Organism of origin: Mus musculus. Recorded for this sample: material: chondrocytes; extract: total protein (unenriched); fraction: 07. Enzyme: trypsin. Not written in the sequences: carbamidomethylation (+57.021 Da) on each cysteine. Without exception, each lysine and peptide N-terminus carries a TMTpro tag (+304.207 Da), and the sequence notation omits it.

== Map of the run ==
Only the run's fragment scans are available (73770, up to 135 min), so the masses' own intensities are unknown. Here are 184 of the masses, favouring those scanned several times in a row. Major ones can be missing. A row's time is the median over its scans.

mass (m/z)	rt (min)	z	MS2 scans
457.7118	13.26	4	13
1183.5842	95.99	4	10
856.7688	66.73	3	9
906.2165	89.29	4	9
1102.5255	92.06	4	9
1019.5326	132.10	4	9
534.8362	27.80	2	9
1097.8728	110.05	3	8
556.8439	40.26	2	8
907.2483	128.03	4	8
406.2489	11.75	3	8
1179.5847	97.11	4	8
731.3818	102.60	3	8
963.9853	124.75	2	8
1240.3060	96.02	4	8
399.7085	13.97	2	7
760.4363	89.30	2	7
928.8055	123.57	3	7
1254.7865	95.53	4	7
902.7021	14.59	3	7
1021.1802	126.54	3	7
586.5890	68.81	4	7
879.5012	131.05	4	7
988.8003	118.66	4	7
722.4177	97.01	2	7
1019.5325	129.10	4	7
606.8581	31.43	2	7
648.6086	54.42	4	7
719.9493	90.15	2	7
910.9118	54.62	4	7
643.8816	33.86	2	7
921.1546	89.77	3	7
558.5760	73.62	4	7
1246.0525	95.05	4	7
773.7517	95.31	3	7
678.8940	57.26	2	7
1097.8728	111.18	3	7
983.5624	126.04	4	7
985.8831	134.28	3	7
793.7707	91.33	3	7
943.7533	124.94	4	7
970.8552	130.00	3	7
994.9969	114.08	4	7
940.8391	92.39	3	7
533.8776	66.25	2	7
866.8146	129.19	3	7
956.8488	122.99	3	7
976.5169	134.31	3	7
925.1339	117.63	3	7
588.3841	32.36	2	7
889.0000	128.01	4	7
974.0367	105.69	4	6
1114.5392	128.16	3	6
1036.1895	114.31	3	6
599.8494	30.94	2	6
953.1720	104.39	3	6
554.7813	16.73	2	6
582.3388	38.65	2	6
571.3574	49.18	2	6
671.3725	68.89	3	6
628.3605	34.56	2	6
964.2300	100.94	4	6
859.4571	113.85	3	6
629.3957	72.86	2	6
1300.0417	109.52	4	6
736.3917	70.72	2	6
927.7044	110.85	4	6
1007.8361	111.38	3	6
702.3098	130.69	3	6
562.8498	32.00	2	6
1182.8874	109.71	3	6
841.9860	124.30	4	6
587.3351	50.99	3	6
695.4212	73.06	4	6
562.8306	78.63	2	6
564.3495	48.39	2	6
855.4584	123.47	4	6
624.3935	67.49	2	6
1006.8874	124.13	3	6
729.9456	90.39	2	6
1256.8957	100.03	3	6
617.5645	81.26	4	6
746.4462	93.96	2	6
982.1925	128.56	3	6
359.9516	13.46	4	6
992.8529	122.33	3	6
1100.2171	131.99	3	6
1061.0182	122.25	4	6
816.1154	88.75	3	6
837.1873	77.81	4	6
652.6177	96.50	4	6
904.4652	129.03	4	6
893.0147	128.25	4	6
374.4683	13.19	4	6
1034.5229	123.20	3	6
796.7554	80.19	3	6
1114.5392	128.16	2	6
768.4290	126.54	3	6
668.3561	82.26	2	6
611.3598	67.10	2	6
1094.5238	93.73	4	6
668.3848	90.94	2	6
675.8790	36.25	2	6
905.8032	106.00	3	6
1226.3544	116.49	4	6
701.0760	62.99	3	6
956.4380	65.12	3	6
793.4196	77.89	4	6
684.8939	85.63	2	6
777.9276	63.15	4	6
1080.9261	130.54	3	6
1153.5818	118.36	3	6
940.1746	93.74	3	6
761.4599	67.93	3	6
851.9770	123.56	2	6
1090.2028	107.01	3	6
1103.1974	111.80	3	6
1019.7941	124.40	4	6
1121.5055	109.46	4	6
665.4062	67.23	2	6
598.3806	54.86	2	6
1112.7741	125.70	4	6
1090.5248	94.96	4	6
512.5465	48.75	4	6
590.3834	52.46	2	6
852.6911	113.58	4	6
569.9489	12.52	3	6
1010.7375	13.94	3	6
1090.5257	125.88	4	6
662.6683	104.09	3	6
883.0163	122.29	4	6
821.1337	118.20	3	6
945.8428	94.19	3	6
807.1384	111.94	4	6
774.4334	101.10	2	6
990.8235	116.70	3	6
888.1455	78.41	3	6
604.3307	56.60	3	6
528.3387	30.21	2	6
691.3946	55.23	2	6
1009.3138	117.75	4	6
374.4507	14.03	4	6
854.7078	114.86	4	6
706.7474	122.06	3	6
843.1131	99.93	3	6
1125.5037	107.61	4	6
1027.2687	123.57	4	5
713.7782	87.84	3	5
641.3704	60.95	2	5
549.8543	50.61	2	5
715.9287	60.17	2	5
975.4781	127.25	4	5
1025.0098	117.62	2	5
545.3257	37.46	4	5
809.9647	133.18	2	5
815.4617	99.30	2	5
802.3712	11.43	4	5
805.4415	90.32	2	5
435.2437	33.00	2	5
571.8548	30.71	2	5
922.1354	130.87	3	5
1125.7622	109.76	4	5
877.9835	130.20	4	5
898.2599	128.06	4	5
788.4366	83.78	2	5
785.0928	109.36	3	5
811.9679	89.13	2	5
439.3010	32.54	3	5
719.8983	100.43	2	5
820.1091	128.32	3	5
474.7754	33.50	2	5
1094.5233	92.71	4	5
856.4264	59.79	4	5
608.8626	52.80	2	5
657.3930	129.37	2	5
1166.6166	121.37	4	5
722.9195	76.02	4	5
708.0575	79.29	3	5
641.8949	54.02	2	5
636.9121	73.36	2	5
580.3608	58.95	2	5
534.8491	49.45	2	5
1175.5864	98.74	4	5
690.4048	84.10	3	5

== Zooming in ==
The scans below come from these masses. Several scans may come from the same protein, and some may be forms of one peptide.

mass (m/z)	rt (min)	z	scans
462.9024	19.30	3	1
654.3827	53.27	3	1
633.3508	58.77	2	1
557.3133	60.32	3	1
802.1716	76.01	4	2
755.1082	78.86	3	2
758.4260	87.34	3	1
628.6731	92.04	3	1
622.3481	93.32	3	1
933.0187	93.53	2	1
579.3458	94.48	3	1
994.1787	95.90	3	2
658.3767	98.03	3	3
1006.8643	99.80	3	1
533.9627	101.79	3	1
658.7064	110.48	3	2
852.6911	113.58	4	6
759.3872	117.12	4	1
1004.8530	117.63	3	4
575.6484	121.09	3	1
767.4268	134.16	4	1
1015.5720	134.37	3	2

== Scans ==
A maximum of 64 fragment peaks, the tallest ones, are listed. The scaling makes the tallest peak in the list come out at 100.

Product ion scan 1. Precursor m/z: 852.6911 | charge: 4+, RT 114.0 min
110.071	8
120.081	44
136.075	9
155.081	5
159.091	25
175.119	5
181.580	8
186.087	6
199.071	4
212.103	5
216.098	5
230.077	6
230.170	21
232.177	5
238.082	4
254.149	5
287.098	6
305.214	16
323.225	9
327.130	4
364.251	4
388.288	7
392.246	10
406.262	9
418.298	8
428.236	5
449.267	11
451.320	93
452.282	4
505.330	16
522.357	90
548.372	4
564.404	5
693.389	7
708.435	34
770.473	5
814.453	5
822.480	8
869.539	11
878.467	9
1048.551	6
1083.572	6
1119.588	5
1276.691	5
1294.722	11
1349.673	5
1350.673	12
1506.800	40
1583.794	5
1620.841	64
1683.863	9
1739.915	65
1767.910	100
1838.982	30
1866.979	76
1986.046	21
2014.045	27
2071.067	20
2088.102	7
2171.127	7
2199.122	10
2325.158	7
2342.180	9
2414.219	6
Sequence: SGPFGQIFRPDNFVFGQSGAGN[Deamidated]NWAK
Confidence: favoured, 80%
Other possibilities: SGPFGQIFRPDNFVFGQSGAGNN[Deamidated]WAK (outside chance, 10%)
Assigned peaks for the first candidate: b13 (1767.91), y1 (451.32), y2 (522.36), b14 (1866.98), a13 (1739.92), b12 (1620.84), immonium F (120.08), b11 (1506.80), y3 (708.44), a14 (1838.98), b15 (2014.05), immonium W (159.09), a15 (1986.05), b16 (2071.07), tag ion (305.21), y2-NH3 (505.33), b9 (1294.72), b2 (449.27), b17 (2199.12), b1 (392.25), b6 (878.47), y4 (822.48), b4 (693.39), a17 (2171.13), b19-H2O (2325.16), b20 (2414.22), int. GQ (186.09), int. GN[Deamidated]N (287.10), int. DN (230.08), int. GP (155.08), y22-NH3(2+) (1349.67), int. QS (216.10), a1 (364.25), int. PDN (327.13)

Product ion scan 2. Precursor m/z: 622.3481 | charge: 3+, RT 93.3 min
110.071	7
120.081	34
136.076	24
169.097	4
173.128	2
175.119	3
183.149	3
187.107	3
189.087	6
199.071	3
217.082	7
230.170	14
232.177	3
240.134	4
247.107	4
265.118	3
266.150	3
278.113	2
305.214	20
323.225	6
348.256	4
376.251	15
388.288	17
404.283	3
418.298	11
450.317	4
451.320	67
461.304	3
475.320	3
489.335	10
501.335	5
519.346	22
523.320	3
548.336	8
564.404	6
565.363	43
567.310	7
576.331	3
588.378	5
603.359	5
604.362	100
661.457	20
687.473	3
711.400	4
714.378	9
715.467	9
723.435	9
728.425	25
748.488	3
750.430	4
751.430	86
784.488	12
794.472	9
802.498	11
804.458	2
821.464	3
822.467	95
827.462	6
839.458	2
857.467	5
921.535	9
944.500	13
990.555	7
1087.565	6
Sequence: ALDFAVSEYNK
Confidence: secure, 99%
Other possibilities: n/a
Assigned peaks: b3 (604.36), b5 (822.47), b4 (751.43), y1 (451.32), y2 (565.36), immonium F (120.08), y3 (728.43), immonium Y (136.08), tag ion (305.21), b1 (376.25), y5 (944.50), b2 (489.34), a5 (794.47), a4 (723.44), b6 (921.54), y2-NH3 (548.34), int. SE (217.08), b7-H2O (990.56), int. SE-CO (189.09), y4 (857.47), a1 (348.26), int. VS-H2O (169.10), y3-NH3 (711.40), int. SE-H2O (199.07), int. VS (187.11), int. YN (278.11), y4-H2O (839.46), b5-H2O (804.46)
Likely also present: LTPVSLSNSPIK/3 at m/z 622.05, with b2 (519.35), y2 (564.40), y3 (661.46), b4 (715.47), y4 (748.49), b5 (802.50)

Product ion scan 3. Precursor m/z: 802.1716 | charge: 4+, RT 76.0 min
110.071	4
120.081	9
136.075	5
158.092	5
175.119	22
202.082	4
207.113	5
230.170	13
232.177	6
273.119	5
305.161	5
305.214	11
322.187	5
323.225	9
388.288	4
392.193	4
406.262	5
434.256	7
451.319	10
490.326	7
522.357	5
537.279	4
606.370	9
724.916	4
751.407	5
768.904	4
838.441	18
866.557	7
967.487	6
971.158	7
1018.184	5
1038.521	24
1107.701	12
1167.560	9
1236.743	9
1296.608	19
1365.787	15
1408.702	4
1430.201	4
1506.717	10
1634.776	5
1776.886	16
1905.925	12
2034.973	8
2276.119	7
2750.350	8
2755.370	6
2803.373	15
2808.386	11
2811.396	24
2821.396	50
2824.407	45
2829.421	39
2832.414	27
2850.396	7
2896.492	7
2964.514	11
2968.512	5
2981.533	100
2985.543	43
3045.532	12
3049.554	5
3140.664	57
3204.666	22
Sequence: EKLQEEM[Oxidation]LQREEAESTLQSFR
Confidence: secure, 99%
Other possibilities: n/a
Assigned peaks: y9 (1038.52), y1 (175.12), y11 (1296.61), y7 (838.44), y15-CH4SO (1776.89), b6 (1365.79), y16-CH4SO (1905.93), b4 (1107.70), tag ion (305.21), b5 (1236.74), immonium F (120.08), y10 (1167.56), y17-CH4SO (2034.97), b2 (866.56), b3(2+) (490.33), y19-CH4SO (2276.12), b1 (434.26), y8 (967.49), y20-NH3 (2755.37), y1-NH3 (158.09), y6 (751.41), a1 (406.26), y2 (322.19), y2-NH3 (305.16), y3-NH3 (392.19), y4 (537.28)

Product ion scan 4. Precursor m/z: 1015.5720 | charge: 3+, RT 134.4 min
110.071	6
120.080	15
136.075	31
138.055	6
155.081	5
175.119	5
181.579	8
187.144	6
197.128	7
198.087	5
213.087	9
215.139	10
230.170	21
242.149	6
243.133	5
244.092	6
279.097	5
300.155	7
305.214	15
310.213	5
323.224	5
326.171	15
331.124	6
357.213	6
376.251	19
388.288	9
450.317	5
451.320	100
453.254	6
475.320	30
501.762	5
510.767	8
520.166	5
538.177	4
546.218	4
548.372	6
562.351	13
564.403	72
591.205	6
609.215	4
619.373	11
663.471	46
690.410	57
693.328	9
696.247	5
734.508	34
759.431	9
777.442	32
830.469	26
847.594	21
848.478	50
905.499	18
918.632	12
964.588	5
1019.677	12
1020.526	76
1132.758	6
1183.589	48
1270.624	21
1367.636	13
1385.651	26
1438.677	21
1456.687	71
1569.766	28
Sequence: AVSGASAGDYSDAIETLLTAIAVIK
Confidence: secure, 99%
Other possibilities: n/a
Assigned peaks: y1 (451.32), b9 (1020.53), y2 (564.40), b13 (1456.69), b5 (690.41), b7 (848.48), b10 (1183.59), y3 (663.47), y4 (734.51), b6 (777.44), immonium Y (136.08), b2 (475.32), b14 (1569.77), b12 (1385.65), b7-H2O (830.47), y5 (847.59), b13-H2O (1438.68), b11 (1270.62), b1 (376.25), b8 (905.50), tag ion (305.21), b12-H2O (1367.64), b3 (562.35), y7 (1019.68), y6 (918.63), b4 (619.37), int. TL (215.14), b6-H2O (759.43), int. TL-H2O (197.13), int. DAI (300.16), int. TL-CO (187.14), int. AGD (244.09), int. TAIA (357.21), y8 (1132.76), int. SAGD (331.12), int. IE (243.13), int. DY (279.10)

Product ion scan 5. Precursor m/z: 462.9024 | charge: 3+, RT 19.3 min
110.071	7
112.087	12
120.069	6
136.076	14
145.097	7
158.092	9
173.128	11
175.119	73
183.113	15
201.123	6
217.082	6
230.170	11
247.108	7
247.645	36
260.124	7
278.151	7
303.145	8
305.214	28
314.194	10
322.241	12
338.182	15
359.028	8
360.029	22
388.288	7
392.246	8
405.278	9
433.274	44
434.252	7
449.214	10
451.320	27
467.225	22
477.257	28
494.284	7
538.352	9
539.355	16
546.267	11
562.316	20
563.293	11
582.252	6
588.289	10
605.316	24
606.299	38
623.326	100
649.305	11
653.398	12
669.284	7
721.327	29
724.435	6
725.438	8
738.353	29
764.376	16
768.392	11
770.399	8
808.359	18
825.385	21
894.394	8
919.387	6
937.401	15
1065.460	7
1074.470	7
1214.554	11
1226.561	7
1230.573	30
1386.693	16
Sequence: QESN[Deamidated]EYRR
Confidence: secure, 99%
Other possibilities: n/a
Assigned peaks: y4 (623.33), y1 (175.12), b1 (433.27), y4-NH3 (606.30), y3(2+) (247.65), y5-NH3 (721.33), y5 (738.35), tag ion (305.21), y3-NH3 (477.26), y4-H2O (605.32), y6 (825.39), b2 (562.32), y6-NH3 (808.36), p (1386.69), b4 (764.38), y7-NH3 (937.40), immonium Y (136.08), immonium R-NH3 (112.09), int. EYR (449.21), y2-NH3 (314.19), y1-NH3 (158.09), a1 (405.28), y3 (494.28), int. ES (217.08)

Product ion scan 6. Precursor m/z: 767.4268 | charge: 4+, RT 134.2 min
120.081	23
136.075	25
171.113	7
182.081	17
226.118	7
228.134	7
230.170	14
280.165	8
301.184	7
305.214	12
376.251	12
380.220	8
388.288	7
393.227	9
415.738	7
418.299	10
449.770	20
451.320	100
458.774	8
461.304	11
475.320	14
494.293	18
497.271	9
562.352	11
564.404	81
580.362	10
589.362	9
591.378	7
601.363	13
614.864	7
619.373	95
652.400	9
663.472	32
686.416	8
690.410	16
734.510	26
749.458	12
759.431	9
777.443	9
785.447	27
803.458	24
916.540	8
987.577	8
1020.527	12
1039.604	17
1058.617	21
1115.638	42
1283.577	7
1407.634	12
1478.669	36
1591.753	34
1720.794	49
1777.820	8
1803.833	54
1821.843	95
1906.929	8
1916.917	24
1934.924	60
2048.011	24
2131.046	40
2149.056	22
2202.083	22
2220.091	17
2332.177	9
Compared with scan 4, this peptide measures about 21.98 Da heavier. The peaks in common include scan 4's b4, b5, b6, b9, y1, y2, y3 and y4. Shifted by that mass: scan 4's b12 to 1407.63, b13 to 1478.67, b14 to 1591.75.
Sequence: AVSGASAGDYSDAIETLLTAIAVIK + a sodium ion in place of a proton (+21.982 Da) (site open)
Confidence: probable, 90%
Other possibilities: n/a
Assigned peaks: y1 (451.32), b16 (1821.84), b4 (619.37), y2 (564.40), b17 (1934.92), b16-H2O (1803.83), b15 (1720.79), b19-H2O (2131.05), b13 (1478.67), b14 (1591.75), y3 (663.47), y4 (734.51), immonium Y (136.08), b18 (2048.01), b17-H2O (1916.92), b20-H2O (2202.08), b19 (2149.06), b20 (2220.09), b5 (690.41), b2 (475.32), b4-H2O (601.36), b9 (1020.53), b12 (1407.63), tag ion (305.21), b1 (376.25), b3 (562.35), b6-H2O (759.43), b6 (777.44), a17 (1906.93), int. AV (171.11), a4 (591.38)

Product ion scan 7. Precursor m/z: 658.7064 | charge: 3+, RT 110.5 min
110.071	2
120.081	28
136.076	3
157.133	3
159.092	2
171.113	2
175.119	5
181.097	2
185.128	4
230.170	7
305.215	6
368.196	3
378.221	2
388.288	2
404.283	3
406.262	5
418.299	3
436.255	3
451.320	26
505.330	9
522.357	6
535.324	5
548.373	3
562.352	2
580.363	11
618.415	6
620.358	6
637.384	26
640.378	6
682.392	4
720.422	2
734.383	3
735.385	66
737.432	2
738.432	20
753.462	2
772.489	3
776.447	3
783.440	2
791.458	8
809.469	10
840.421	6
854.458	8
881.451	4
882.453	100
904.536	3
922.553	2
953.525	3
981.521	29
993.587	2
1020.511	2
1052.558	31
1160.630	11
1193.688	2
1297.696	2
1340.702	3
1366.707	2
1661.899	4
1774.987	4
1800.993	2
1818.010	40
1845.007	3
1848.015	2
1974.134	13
Sequence: TVDN[Deamidated]FVALATGEK
Confidence: secure, 99%
Other possibilities: n/a
Assigned peaks: b5 (882.45), b4 (735.39), b7 (1052.56), b6 (981.52), immonium F (120.08), y3 (637.38), y1 (451.32), y4 (738.43), y2 (580.36), y5 (809.47), b2 (505.33), y5-H2O (791.46), a5 (854.46), b3 (620.36), tag ion (305.22), b1 (406.26), int. AL (185.13), int. AL-CO (157.13), y6-H2O (904.54), a6 (953.53), y2-H2O (562.35), y6 (922.55), int. VA (171.11), y4-H2O (720.42), y7 (993.59)

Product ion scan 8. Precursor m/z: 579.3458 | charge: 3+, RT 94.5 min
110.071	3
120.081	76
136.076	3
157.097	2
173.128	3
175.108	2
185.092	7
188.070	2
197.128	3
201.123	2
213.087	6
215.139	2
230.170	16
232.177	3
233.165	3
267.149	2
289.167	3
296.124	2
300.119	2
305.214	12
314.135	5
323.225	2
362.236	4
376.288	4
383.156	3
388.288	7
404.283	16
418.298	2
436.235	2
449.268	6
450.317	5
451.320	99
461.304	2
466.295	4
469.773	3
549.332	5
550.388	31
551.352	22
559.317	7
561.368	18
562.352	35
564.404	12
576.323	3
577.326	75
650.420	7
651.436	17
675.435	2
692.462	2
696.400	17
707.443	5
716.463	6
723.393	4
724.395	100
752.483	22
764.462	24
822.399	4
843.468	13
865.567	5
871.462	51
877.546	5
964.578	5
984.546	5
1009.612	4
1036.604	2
Sequence: GSQFFITTVK
Confidence: secure, 99%
Other possibilities: n/a
Assigned peaks: b4 (724.40), y1 (451.32), immonium F (120.08), b3 (577.33), b5 (871.46), y2 (550.39), y4 (752.48), y3 (651.44), a4 (696.40), a5 (843.47), tag ion (305.21), b3-H2O (559.32), b2 (449.27), a3 (549.33), b6 (984.55), y5 (865.57), b1 (362.24), int. TV-CO (173.13), int. IT-H2O (197.13), int. IT (215.14), int. TV (201.12)

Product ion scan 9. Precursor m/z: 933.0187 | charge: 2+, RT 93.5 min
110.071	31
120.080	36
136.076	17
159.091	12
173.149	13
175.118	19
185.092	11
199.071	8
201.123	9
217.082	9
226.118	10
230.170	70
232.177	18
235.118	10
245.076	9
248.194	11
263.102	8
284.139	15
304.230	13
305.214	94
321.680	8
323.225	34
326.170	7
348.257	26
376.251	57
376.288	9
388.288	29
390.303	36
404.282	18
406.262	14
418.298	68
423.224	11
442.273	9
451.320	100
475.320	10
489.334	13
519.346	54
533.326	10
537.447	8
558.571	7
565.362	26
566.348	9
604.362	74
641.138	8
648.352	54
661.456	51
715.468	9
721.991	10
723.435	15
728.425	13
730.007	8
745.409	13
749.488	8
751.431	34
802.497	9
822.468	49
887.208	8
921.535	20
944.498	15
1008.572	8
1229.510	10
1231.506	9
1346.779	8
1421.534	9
The same neutral mass as scan 2, in a different charge state and at about the same time. Recurring here: scan 2's b3, b4, b5, b6, y1, y2, y3 and y5.
Sequence: ALDFAVSEYNK
Confidence: secure, 99%
Other possibilities: n/a
Assigned peaks: y1 (451.32), tag ion (305.21), b3 (604.36), b1 (376.25), b5 (822.47), immonium F (120.08), b4 (751.43), a1 (348.26), y2 (565.36), b6 (921.54), immonium Y (136.08), y5 (944.50), a4 (723.44), b2 (489.33), y3 (728.43), b7 (1008.57)

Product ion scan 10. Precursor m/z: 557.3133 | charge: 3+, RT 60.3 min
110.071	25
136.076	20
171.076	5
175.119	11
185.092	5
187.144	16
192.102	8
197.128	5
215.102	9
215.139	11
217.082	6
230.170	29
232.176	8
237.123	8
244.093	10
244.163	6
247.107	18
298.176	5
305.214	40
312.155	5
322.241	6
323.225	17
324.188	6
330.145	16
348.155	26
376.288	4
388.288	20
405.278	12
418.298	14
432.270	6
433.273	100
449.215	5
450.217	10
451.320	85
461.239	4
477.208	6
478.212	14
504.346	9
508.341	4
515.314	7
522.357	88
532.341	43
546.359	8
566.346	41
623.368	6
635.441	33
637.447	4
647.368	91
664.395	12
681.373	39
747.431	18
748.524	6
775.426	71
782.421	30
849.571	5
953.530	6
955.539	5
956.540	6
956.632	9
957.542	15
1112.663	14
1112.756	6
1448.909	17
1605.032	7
Sequence: QVDQLTN[Deamidated]DK
Confidence: secure, 99%
Other possibilities: n/a
Assigned peaks: b1 (433.27), b3 (647.37), y1 (451.32), b4 (775.43), b2 (532.34), y2 (566.35), tag ion (305.21), y3 (681.37), y4 (782.42), a4 (747.43), int. LT-CO (187.14), a1 (405.28), int. LT (215.14), int. DQ (244.09), a2 (504.35), int. VD (215.10), b2-NH3 (515.31), int. TN[Deamidated] (217.08), int. LT-H2O (197.13)

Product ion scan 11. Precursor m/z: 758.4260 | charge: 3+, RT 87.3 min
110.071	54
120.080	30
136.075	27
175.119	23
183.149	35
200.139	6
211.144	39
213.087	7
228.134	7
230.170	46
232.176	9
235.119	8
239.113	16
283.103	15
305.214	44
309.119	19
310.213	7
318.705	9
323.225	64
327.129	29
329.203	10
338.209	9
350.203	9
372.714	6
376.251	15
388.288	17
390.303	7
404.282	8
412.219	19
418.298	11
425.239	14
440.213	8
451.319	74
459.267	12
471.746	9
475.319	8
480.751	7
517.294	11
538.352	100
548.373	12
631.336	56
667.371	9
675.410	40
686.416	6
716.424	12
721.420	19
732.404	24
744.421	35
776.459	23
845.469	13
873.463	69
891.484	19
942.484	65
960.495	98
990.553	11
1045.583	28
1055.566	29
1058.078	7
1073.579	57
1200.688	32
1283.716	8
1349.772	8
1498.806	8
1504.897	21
Sequence: ET[Dehydrated]NLESLPLVDTHSK
Confidence: favoured, 70%
Other possibilities: E[Dehydrated]TNLESLPLVDTHSK (outside chance, 20%)
Assigned peaks for the first candidate: y2 (538.35), b6 (960.50), y1 (451.32), b5 (873.46), b6-H2O (942.48), b7 (1073.58), b3 (631.34), immonium H (110.07), tag ion (305.21), y3 (675.41), int. LP (211.14), b4 (744.42), int. LP-CO (183.15), y8 (1200.69), b7-H2O (1055.57), a7 (1045.58), y4 (776.46), y5 (891.48), int. TH (239.11), int. PLVD (425.24), a5 (845.47), a4 (716.42), y6 (990.55), b2 (517.29), y3-H2O(2+) (329.20), y3(2+) (338.21), b9 (1283.72), int. T[Dehydrated]NLE (440.21), int. NL (228.13), int. PLV (310.21), int. NL-CO (200.14)

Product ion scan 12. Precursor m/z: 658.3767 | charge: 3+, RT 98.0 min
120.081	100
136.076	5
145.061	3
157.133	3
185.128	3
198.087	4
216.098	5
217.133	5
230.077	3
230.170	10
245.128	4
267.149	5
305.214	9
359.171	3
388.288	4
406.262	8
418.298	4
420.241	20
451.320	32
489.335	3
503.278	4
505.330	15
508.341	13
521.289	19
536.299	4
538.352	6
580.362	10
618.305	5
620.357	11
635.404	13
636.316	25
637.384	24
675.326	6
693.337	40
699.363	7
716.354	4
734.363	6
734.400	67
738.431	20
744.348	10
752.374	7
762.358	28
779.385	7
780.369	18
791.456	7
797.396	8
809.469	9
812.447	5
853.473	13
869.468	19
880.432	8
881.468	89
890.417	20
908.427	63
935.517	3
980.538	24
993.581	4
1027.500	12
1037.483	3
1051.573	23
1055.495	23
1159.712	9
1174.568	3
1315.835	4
Relative to scan 7, the neutral mass is about 0.99 Da lighter. Shared peaks include scan 7's b2, b3, y1, y2, y3, y4, y5 and y7. Shifted by that mass: scan 7's b4 to 734.40, b5 to 881.47, b6 to 980.54, b7 to 1051.57.
Sequence: TVDNFVALATGEK
Confidence: secure, 99%
Other possibilities: n/a
Assigned peaks: immonium F (120.08), b5 (881.47), b4 (734.40), y1 (451.32), b6 (980.54), y3 (637.38), b7 (1051.57), y4 (738.43), b2 (505.33), a5 (853.47), b3 (620.36), y2 (580.36), tag ion (305.21), y5 (809.47), b1 (406.26), y5-H2O (791.46), y7 (993.58), int. AL (185.13), int. DN (230.08), int. AL-CO (157.13)

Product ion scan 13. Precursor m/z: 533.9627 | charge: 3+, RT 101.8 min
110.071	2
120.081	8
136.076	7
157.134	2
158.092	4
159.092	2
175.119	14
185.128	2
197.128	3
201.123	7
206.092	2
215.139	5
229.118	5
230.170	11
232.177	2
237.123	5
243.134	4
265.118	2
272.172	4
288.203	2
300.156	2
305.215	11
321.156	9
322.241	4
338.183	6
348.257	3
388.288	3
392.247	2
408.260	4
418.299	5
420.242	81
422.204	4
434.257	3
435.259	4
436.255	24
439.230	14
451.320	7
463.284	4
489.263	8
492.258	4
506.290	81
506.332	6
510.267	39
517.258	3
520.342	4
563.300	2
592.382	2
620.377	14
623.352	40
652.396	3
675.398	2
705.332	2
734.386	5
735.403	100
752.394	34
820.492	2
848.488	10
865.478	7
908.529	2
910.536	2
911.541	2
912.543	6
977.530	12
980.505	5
Sequence: MALDIEIATYR
Confidence: secure, 99%
Other possibilities: n/a
Assigned peaks: b4 (735.40), y5 (623.35), y4 (510.27), y6 (752.39), b1 (436.26), b3 (620.38), y3 (439.23), y1 (175.12), b6 (977.53), tag ion (305.22), b5 (848.49), y2-NH3 (321.16), int. LD-CO (201.12), immonium Y (136.08), y7 (865.48), y2 (338.18), int. IE-CO (215.14), y8 (980.51), y6-H2O (734.39), int. TY-CO (237.12), int. LD (229.12), y3-NH3 (422.20), int. IE (243.13), a1 (408.26), y1-NH3 (158.09), y4-H2O (492.26), int. TY (265.12), int. AL (185.13), a3 (592.38), int. AL-CO (157.13), int. ALD (300.16), a5 (820.49)

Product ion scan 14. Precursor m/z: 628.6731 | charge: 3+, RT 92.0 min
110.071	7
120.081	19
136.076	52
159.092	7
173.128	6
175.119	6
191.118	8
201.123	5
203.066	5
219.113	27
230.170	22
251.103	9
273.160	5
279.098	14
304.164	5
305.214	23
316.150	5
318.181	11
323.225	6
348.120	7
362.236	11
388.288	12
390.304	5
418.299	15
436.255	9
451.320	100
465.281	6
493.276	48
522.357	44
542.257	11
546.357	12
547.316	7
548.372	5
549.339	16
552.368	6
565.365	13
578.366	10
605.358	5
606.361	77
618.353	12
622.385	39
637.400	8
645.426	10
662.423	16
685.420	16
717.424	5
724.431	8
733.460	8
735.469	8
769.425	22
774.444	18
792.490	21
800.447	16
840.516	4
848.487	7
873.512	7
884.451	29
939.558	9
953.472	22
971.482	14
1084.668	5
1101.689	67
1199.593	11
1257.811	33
Sequence: GMIYDSLDYAK
Confidence: secure, 99%
Other possibilities: n/a
Assigned peaks: y1 (451.32), b3 (606.36), immonium Y (136.08), b2 (493.28), y2 (522.36), b5 (884.45), tag ion (305.21), b4 (769.43), b6-H2O (953.47), y3 (685.42), y4 (800.45), b6 (971.48), int. YD (279.10), b1 (362.24), b8 (1199.59), a3 (578.37), int. YD-CO (251.10), int. SL-CO (173.13), a2 (465.28), int. SL (201.12), int. DSL (316.15), int. DS (203.07)

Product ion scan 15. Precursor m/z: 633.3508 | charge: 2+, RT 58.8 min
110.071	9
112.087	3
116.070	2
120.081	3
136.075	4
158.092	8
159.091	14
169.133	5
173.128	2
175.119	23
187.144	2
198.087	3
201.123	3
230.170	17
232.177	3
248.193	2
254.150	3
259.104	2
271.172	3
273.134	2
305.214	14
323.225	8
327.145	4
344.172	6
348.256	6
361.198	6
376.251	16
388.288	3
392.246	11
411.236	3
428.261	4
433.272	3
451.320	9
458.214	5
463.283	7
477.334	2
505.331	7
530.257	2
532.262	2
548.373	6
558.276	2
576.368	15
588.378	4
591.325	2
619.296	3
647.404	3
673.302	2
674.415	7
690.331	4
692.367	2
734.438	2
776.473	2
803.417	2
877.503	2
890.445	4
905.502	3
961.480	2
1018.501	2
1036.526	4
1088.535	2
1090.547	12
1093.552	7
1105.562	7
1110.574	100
Sequence: ASLASGNWR
Confidence: secure, 99%
Other possibilities: n/a
Assigned peaks: y1 (175.12), b1 (376.25), b3 (576.37), tag ion (305.21), immonium W (159.09), y1-NH3 (158.09), b2 (463.28), a1 (348.26), y2-NH3 (344.17), y2 (361.20), a3 (548.37), y3-NH3 (458.21), y8 (890.45), y6 (690.33), b7 (905.50), y5 (619.30), immonium R-NH3 (112.09), b4 (647.40), b5 (734.44), int. SGN (259.10), y7 (803.42), y6-NH3 (673.30), a7 (877.50), y4 (532.26)

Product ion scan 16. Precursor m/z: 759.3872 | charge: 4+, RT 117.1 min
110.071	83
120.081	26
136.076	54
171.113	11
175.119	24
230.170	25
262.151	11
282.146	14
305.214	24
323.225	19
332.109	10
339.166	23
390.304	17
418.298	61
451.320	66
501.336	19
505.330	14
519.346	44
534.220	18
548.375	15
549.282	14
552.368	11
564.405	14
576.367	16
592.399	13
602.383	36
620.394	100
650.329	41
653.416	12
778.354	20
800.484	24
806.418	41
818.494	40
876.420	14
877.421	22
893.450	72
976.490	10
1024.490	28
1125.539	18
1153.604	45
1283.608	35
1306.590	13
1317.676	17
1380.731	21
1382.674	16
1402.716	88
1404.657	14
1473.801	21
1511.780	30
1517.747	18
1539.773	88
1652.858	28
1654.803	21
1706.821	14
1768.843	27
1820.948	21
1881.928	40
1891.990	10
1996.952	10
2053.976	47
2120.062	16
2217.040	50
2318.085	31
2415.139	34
Sequence: no confident match

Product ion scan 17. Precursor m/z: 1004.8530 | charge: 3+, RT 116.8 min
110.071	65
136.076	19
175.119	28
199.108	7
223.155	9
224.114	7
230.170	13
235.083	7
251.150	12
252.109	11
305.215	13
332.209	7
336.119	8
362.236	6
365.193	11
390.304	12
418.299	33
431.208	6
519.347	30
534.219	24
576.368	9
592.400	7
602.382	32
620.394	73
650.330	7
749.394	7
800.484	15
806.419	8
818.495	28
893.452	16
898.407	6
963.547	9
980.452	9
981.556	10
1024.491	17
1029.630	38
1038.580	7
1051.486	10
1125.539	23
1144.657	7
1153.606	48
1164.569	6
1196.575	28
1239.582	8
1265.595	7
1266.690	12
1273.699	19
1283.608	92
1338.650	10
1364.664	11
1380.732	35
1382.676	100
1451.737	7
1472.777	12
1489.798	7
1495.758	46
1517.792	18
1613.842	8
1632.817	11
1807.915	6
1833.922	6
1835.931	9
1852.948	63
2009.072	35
Sequence: LTTPTYGDLNHLVSATMSGVTTCLR
Confidence: secure, 99%
Other possibilities: n/a
Assigned peaks: y13 (1382.68), y12 (1283.61), b3 (620.39), immonium H (110.07), b8 (1153.61), y14 (1495.76), b10 (1380.73), b1 (418.30), b3-H2O (602.38), b2 (519.35), y11 (1196.58), b5 (818.50), y1 (175.12), int. PTYGD (534.22), y10 (1125.54), immonium Y (136.08), b11 (1517.79), y9 (1024.49), y8 (893.45), b5-H2O (800.48), tag ion (305.22), a1 (390.30), b9 (1266.69), int. HL (251.15), int. NH (252.11), y15 (1632.82), int. LNH (365.19), y13-H2O (1364.66), b6 (981.56), b6-H2O (963.55), int. HL-CO (223.16), y7 (806.42), b12-NH3 (1613.84), int. YGD (336.12), y5 (650.33), a3 (592.40), y6 (749.39), int. TP (199.11), b7 (1038.58), y12-H2O (1265.60), int. NH-CO (224.11), a11 (1489.80), y3-NH3 (431.21)

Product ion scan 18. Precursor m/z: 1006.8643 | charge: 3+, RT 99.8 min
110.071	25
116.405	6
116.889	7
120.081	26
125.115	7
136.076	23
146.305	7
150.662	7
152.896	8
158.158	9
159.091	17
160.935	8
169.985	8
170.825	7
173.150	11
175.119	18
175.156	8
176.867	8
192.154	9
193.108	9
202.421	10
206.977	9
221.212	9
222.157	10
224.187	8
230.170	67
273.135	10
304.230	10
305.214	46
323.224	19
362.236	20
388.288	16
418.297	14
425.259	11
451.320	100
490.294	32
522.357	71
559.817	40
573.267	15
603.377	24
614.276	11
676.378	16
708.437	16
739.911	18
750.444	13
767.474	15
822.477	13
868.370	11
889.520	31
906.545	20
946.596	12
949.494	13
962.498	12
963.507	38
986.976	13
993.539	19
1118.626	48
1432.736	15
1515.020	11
Sequence: GQIFRPDNFVFGQSGAGNNWAK
Confidence: secure, 99%
Other possibilities: n/a
Assigned peaks: y1 (451.32), y2 (522.36), b7 (1118.63), tag ion (305.21), b7(2+) (559.82), b2 (490.29), b5-NH3 (889.52), immonium F (120.08), b3 (603.38), b5 (906.55), b1 (362.24), y6 (993.54), b10(2+) (739.91), immonium W (159.09), y3 (708.44), int. PDNFV (573.27), b4 (750.44), b14(2+) (949.49), y4 (822.48)

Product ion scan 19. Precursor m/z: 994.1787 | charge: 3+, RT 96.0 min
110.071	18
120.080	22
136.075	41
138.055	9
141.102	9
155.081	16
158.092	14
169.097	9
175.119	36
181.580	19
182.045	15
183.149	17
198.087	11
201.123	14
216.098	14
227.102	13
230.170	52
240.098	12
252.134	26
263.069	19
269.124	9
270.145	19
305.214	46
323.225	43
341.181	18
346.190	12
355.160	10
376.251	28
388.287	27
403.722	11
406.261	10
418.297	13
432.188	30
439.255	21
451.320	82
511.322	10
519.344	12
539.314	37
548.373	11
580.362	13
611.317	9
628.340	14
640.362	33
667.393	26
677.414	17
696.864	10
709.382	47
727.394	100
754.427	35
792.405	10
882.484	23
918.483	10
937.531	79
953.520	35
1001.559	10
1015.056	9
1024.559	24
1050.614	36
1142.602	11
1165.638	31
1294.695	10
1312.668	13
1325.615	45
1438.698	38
Sequence: AYTSPLIDM[Oxidation]FNNPATAAQSSEK
Confidence: secure, 99%
Other possibilities: n/a
Assigned peaks: b4 (727.39), y1 (451.32), b6 (937.53), b4-H2O (709.38), tag ion (305.21), immonium Y (136.08), b2 (539.31), b7 (1050.61), y4 (754.43), y6 (953.52), b3 (640.36), b8 (1165.64), b1 (376.25), int. PAT-H2O (252.13), y3 (667.39), y7 (1024.56), y5 (882.48), immonium F (120.08), int. PLID (439.26), int. PAT (270.15), int. DM[Oxidation] (263.07), int. PATA (341.18), int. QS (216.10), b9 (1312.67), y2 (580.36), int. QS-H2O (198.09), a2 (511.32), int. PA (169.10), int. PA-CO (141.10)

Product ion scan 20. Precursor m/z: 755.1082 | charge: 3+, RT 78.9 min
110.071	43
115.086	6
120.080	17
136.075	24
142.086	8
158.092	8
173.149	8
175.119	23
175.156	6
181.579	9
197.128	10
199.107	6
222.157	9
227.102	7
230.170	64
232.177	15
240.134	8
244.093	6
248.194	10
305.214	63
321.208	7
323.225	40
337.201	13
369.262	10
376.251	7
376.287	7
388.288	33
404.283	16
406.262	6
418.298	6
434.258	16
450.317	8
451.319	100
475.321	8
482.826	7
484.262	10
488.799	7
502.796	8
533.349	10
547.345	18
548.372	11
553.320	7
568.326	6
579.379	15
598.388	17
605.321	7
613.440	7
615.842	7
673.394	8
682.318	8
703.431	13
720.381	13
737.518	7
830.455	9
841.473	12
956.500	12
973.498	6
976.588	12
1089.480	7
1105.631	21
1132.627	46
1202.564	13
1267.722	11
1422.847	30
Sequence: KLNETLDENFK
Confidence: secure, 99%
Other possibilities: n/a
Assigned peaks: y1 (451.32), tag ion (305.21), b7 (1422.85), b4(2+) (547.35), immonium F (120.08), y2 (598.39), y4 (841.47), y5 (956.50), b1(2+) (369.26), b1 (737.52), b3(2+) (482.83)

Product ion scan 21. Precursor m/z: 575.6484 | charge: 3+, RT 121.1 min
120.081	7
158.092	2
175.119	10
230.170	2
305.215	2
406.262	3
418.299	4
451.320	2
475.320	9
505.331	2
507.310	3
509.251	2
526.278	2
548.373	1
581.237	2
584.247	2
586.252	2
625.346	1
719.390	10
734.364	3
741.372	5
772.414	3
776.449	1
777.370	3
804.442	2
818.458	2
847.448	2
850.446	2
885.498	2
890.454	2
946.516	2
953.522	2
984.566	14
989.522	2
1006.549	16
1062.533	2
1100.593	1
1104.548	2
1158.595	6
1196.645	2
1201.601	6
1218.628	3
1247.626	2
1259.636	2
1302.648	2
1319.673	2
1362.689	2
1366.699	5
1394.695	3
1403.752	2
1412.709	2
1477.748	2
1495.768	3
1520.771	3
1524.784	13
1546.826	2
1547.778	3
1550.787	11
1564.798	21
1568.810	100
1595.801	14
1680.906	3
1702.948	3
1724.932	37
Sequence: TTPDVIFVFGFR with a sodium ion in place of a proton (+21.982 Da); the site is not settled
Confidence: probable, 90%
Other possibilities: n/a
Assigned peaks: p (1724.93), y8 (984.57), y1 (175.12), immonium F (120.08), y10-NH3 (1201.60), b4 (741.37), b2 (507.31), y10 (1218.63), y6 (772.41), b1 (406.26), y7 (885.50), tag ion (305.22), y4 (526.28), b10 (1403.75), y11-NH3 (1302.65), y9-NH3 (1104.55), y4-NH3 (509.25), y11 (1319.67), y1-NH3 (158.09), b6 (953.52), y5 (625.35), b7 (1100.59)

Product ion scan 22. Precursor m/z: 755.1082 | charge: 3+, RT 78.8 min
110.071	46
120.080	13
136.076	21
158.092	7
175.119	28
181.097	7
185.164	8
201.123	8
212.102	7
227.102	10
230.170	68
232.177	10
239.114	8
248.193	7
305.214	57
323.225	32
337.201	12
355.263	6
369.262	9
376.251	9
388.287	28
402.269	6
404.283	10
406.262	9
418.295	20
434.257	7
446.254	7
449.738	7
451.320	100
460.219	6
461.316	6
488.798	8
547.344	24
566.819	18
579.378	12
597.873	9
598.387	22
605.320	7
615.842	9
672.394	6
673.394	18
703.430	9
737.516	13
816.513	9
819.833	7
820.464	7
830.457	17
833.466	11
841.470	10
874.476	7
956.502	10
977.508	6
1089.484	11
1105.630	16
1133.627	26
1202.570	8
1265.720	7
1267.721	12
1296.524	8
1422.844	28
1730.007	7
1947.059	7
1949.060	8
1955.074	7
Same precursor as scan 20 and at about the same time. Shared peaks include scan 20's b1, b1(2+), b4(2+), b7, y1, y2, y4 and y5.
Sequence: KLNETLDENFK
Confidence: secure, 99%
Other possibilities: n/a
Assigned peaks: y1 (451.32), tag ion (305.21), b7 (1422.84), b4(2+) (547.34), y2 (598.39), immonium F (120.08), b1 (737.52), b9(2+) (833.47), y5 (956.50), y4 (841.47), b5(2+) (597.87), b1(2+) (369.26)

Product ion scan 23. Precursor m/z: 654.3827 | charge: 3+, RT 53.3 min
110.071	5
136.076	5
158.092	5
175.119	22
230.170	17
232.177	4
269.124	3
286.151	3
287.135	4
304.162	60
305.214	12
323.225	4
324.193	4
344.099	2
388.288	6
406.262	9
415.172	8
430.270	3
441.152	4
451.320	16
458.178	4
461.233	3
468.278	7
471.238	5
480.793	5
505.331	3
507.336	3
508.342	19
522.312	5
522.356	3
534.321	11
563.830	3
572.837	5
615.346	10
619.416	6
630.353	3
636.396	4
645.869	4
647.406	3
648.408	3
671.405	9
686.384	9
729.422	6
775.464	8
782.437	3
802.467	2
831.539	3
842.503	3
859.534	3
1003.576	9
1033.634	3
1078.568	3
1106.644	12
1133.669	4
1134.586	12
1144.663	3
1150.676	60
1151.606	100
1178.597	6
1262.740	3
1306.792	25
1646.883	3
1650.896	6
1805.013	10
Sequence: RGEVLTTTQYGK
Confidence: secure, 99%
Other possibilities: n/a
Assigned peaks: y2 (508.34), y1 (451.32), tag ion (305.21), y3 (671.41), b4-NH3 (729.42), b8-H2O(2+) (572.84), immonium Y (136.08), b7-H2O(2+) (522.31), b6(2+) (480.79), b9(2+) (645.87), b3(2+) (324.19), b8-H2O (1144.66), b3-NH3 (630.35), b5-NH3 (842.50), b5(2+) (430.27), y4-NH3 (782.44), a5 (831.54), b5 (859.53)

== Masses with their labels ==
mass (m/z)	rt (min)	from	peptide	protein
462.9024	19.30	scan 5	QESN[Deamidated]EYRR	Vim
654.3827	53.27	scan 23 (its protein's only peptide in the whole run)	RGEVLTTTQYGK	Nufip1 (rests on one peptide)
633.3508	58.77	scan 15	ASLASGNWR	Maged1
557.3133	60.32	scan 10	QVDQLTN[Deamidated]DK	Vim
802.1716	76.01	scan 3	EKLQEEM[Oxidation]LQREEAESTLQSFR	Vim
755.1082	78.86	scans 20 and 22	KLNETLDENFK	Baiap2l1
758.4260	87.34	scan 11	ET[Dehydrated]NLESLPLVDTHSK (site uncertain)	Vim
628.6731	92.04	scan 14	GMIYDSLDYAK	Rps24
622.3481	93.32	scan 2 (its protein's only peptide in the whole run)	ALDFAVSEYNK	Cst3 (rests on one peptide)
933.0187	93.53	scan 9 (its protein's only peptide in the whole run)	ALDFAVSEYNK	Cst3 (rests on one peptide)
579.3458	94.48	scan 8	GSQFFITTVK	Ppib
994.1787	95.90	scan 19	AYTSPLIDM[Oxidation]FNNPATAAQSSEK	Baiap2l1
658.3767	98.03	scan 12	TVDNFVALATGEK	Ppib
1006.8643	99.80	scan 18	GQIFRPDNFVFGQSGAGNNWAK	Tubb4b (or a close relative)
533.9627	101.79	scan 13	MALDIEIATYR	Vim (or a close relative)
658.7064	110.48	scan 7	TVDN[Deamidated]FVALATGEK	Ppib
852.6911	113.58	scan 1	SGPFGQIFRPDNFVFGQSGAGN[Deamidated]NWAK (site uncertain)	Tubb4b (or a close relative)
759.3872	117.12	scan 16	unlabelled	-
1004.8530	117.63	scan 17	LTTPTYGDLNHLVSATMSGVTTCLR	Tubb4b (or a close relative)
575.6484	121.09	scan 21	TTPDVIFVFGFR with a sodium ion in place of a proton (+21.982 Da); the site is not settled	Rps24
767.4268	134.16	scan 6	AVSGASAGDYSDAIETLLTAIAVIK with a sodium ion in place of a proton (+21.982 Da) (unlocalised)	Cpsf7
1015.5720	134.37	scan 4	AVSGASAGDYSDAIETLLTAIAVIK	Cpsf7

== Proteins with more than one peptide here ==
- Scans 1, 17 and 18: 3 peptides of Tubulin beta-4B chain (Tubb4b, P68372). These scans cover residues 78-103 and 217-241 of its 445 residues. Each could also come from a close relative.
- Scans 3, 5, 10, 11 and 13: 5 peptides of Vimentin (Vim, P20152). These scans cover residues 160-168, 187-207, 314-321, 391-401 and 425-439 of its 466 residues. 1 of the peptides could also come from a close relative.
- Scans 7, 8 and 12: 2 peptides of Peptidyl-prolyl cis-trans isomerase B (Ppib, P24369). These scans cover residues 72-84 and 149-158 of its 216 residues.
- Scans 14 and 21: 2 peptides of Small ribosomal subunit protein eS24 (Rps24, P62849). These scans cover residues 50-61 and 73-83 of its 133 residues.
- Scans 19, 20 and 22: 2 peptides of BAR/IMD domain-containing adapter protein 2-like 1 (Baiap2l1, Q9DBJ3). These scans cover residues 84-94 and 292-313 of its 514 residues.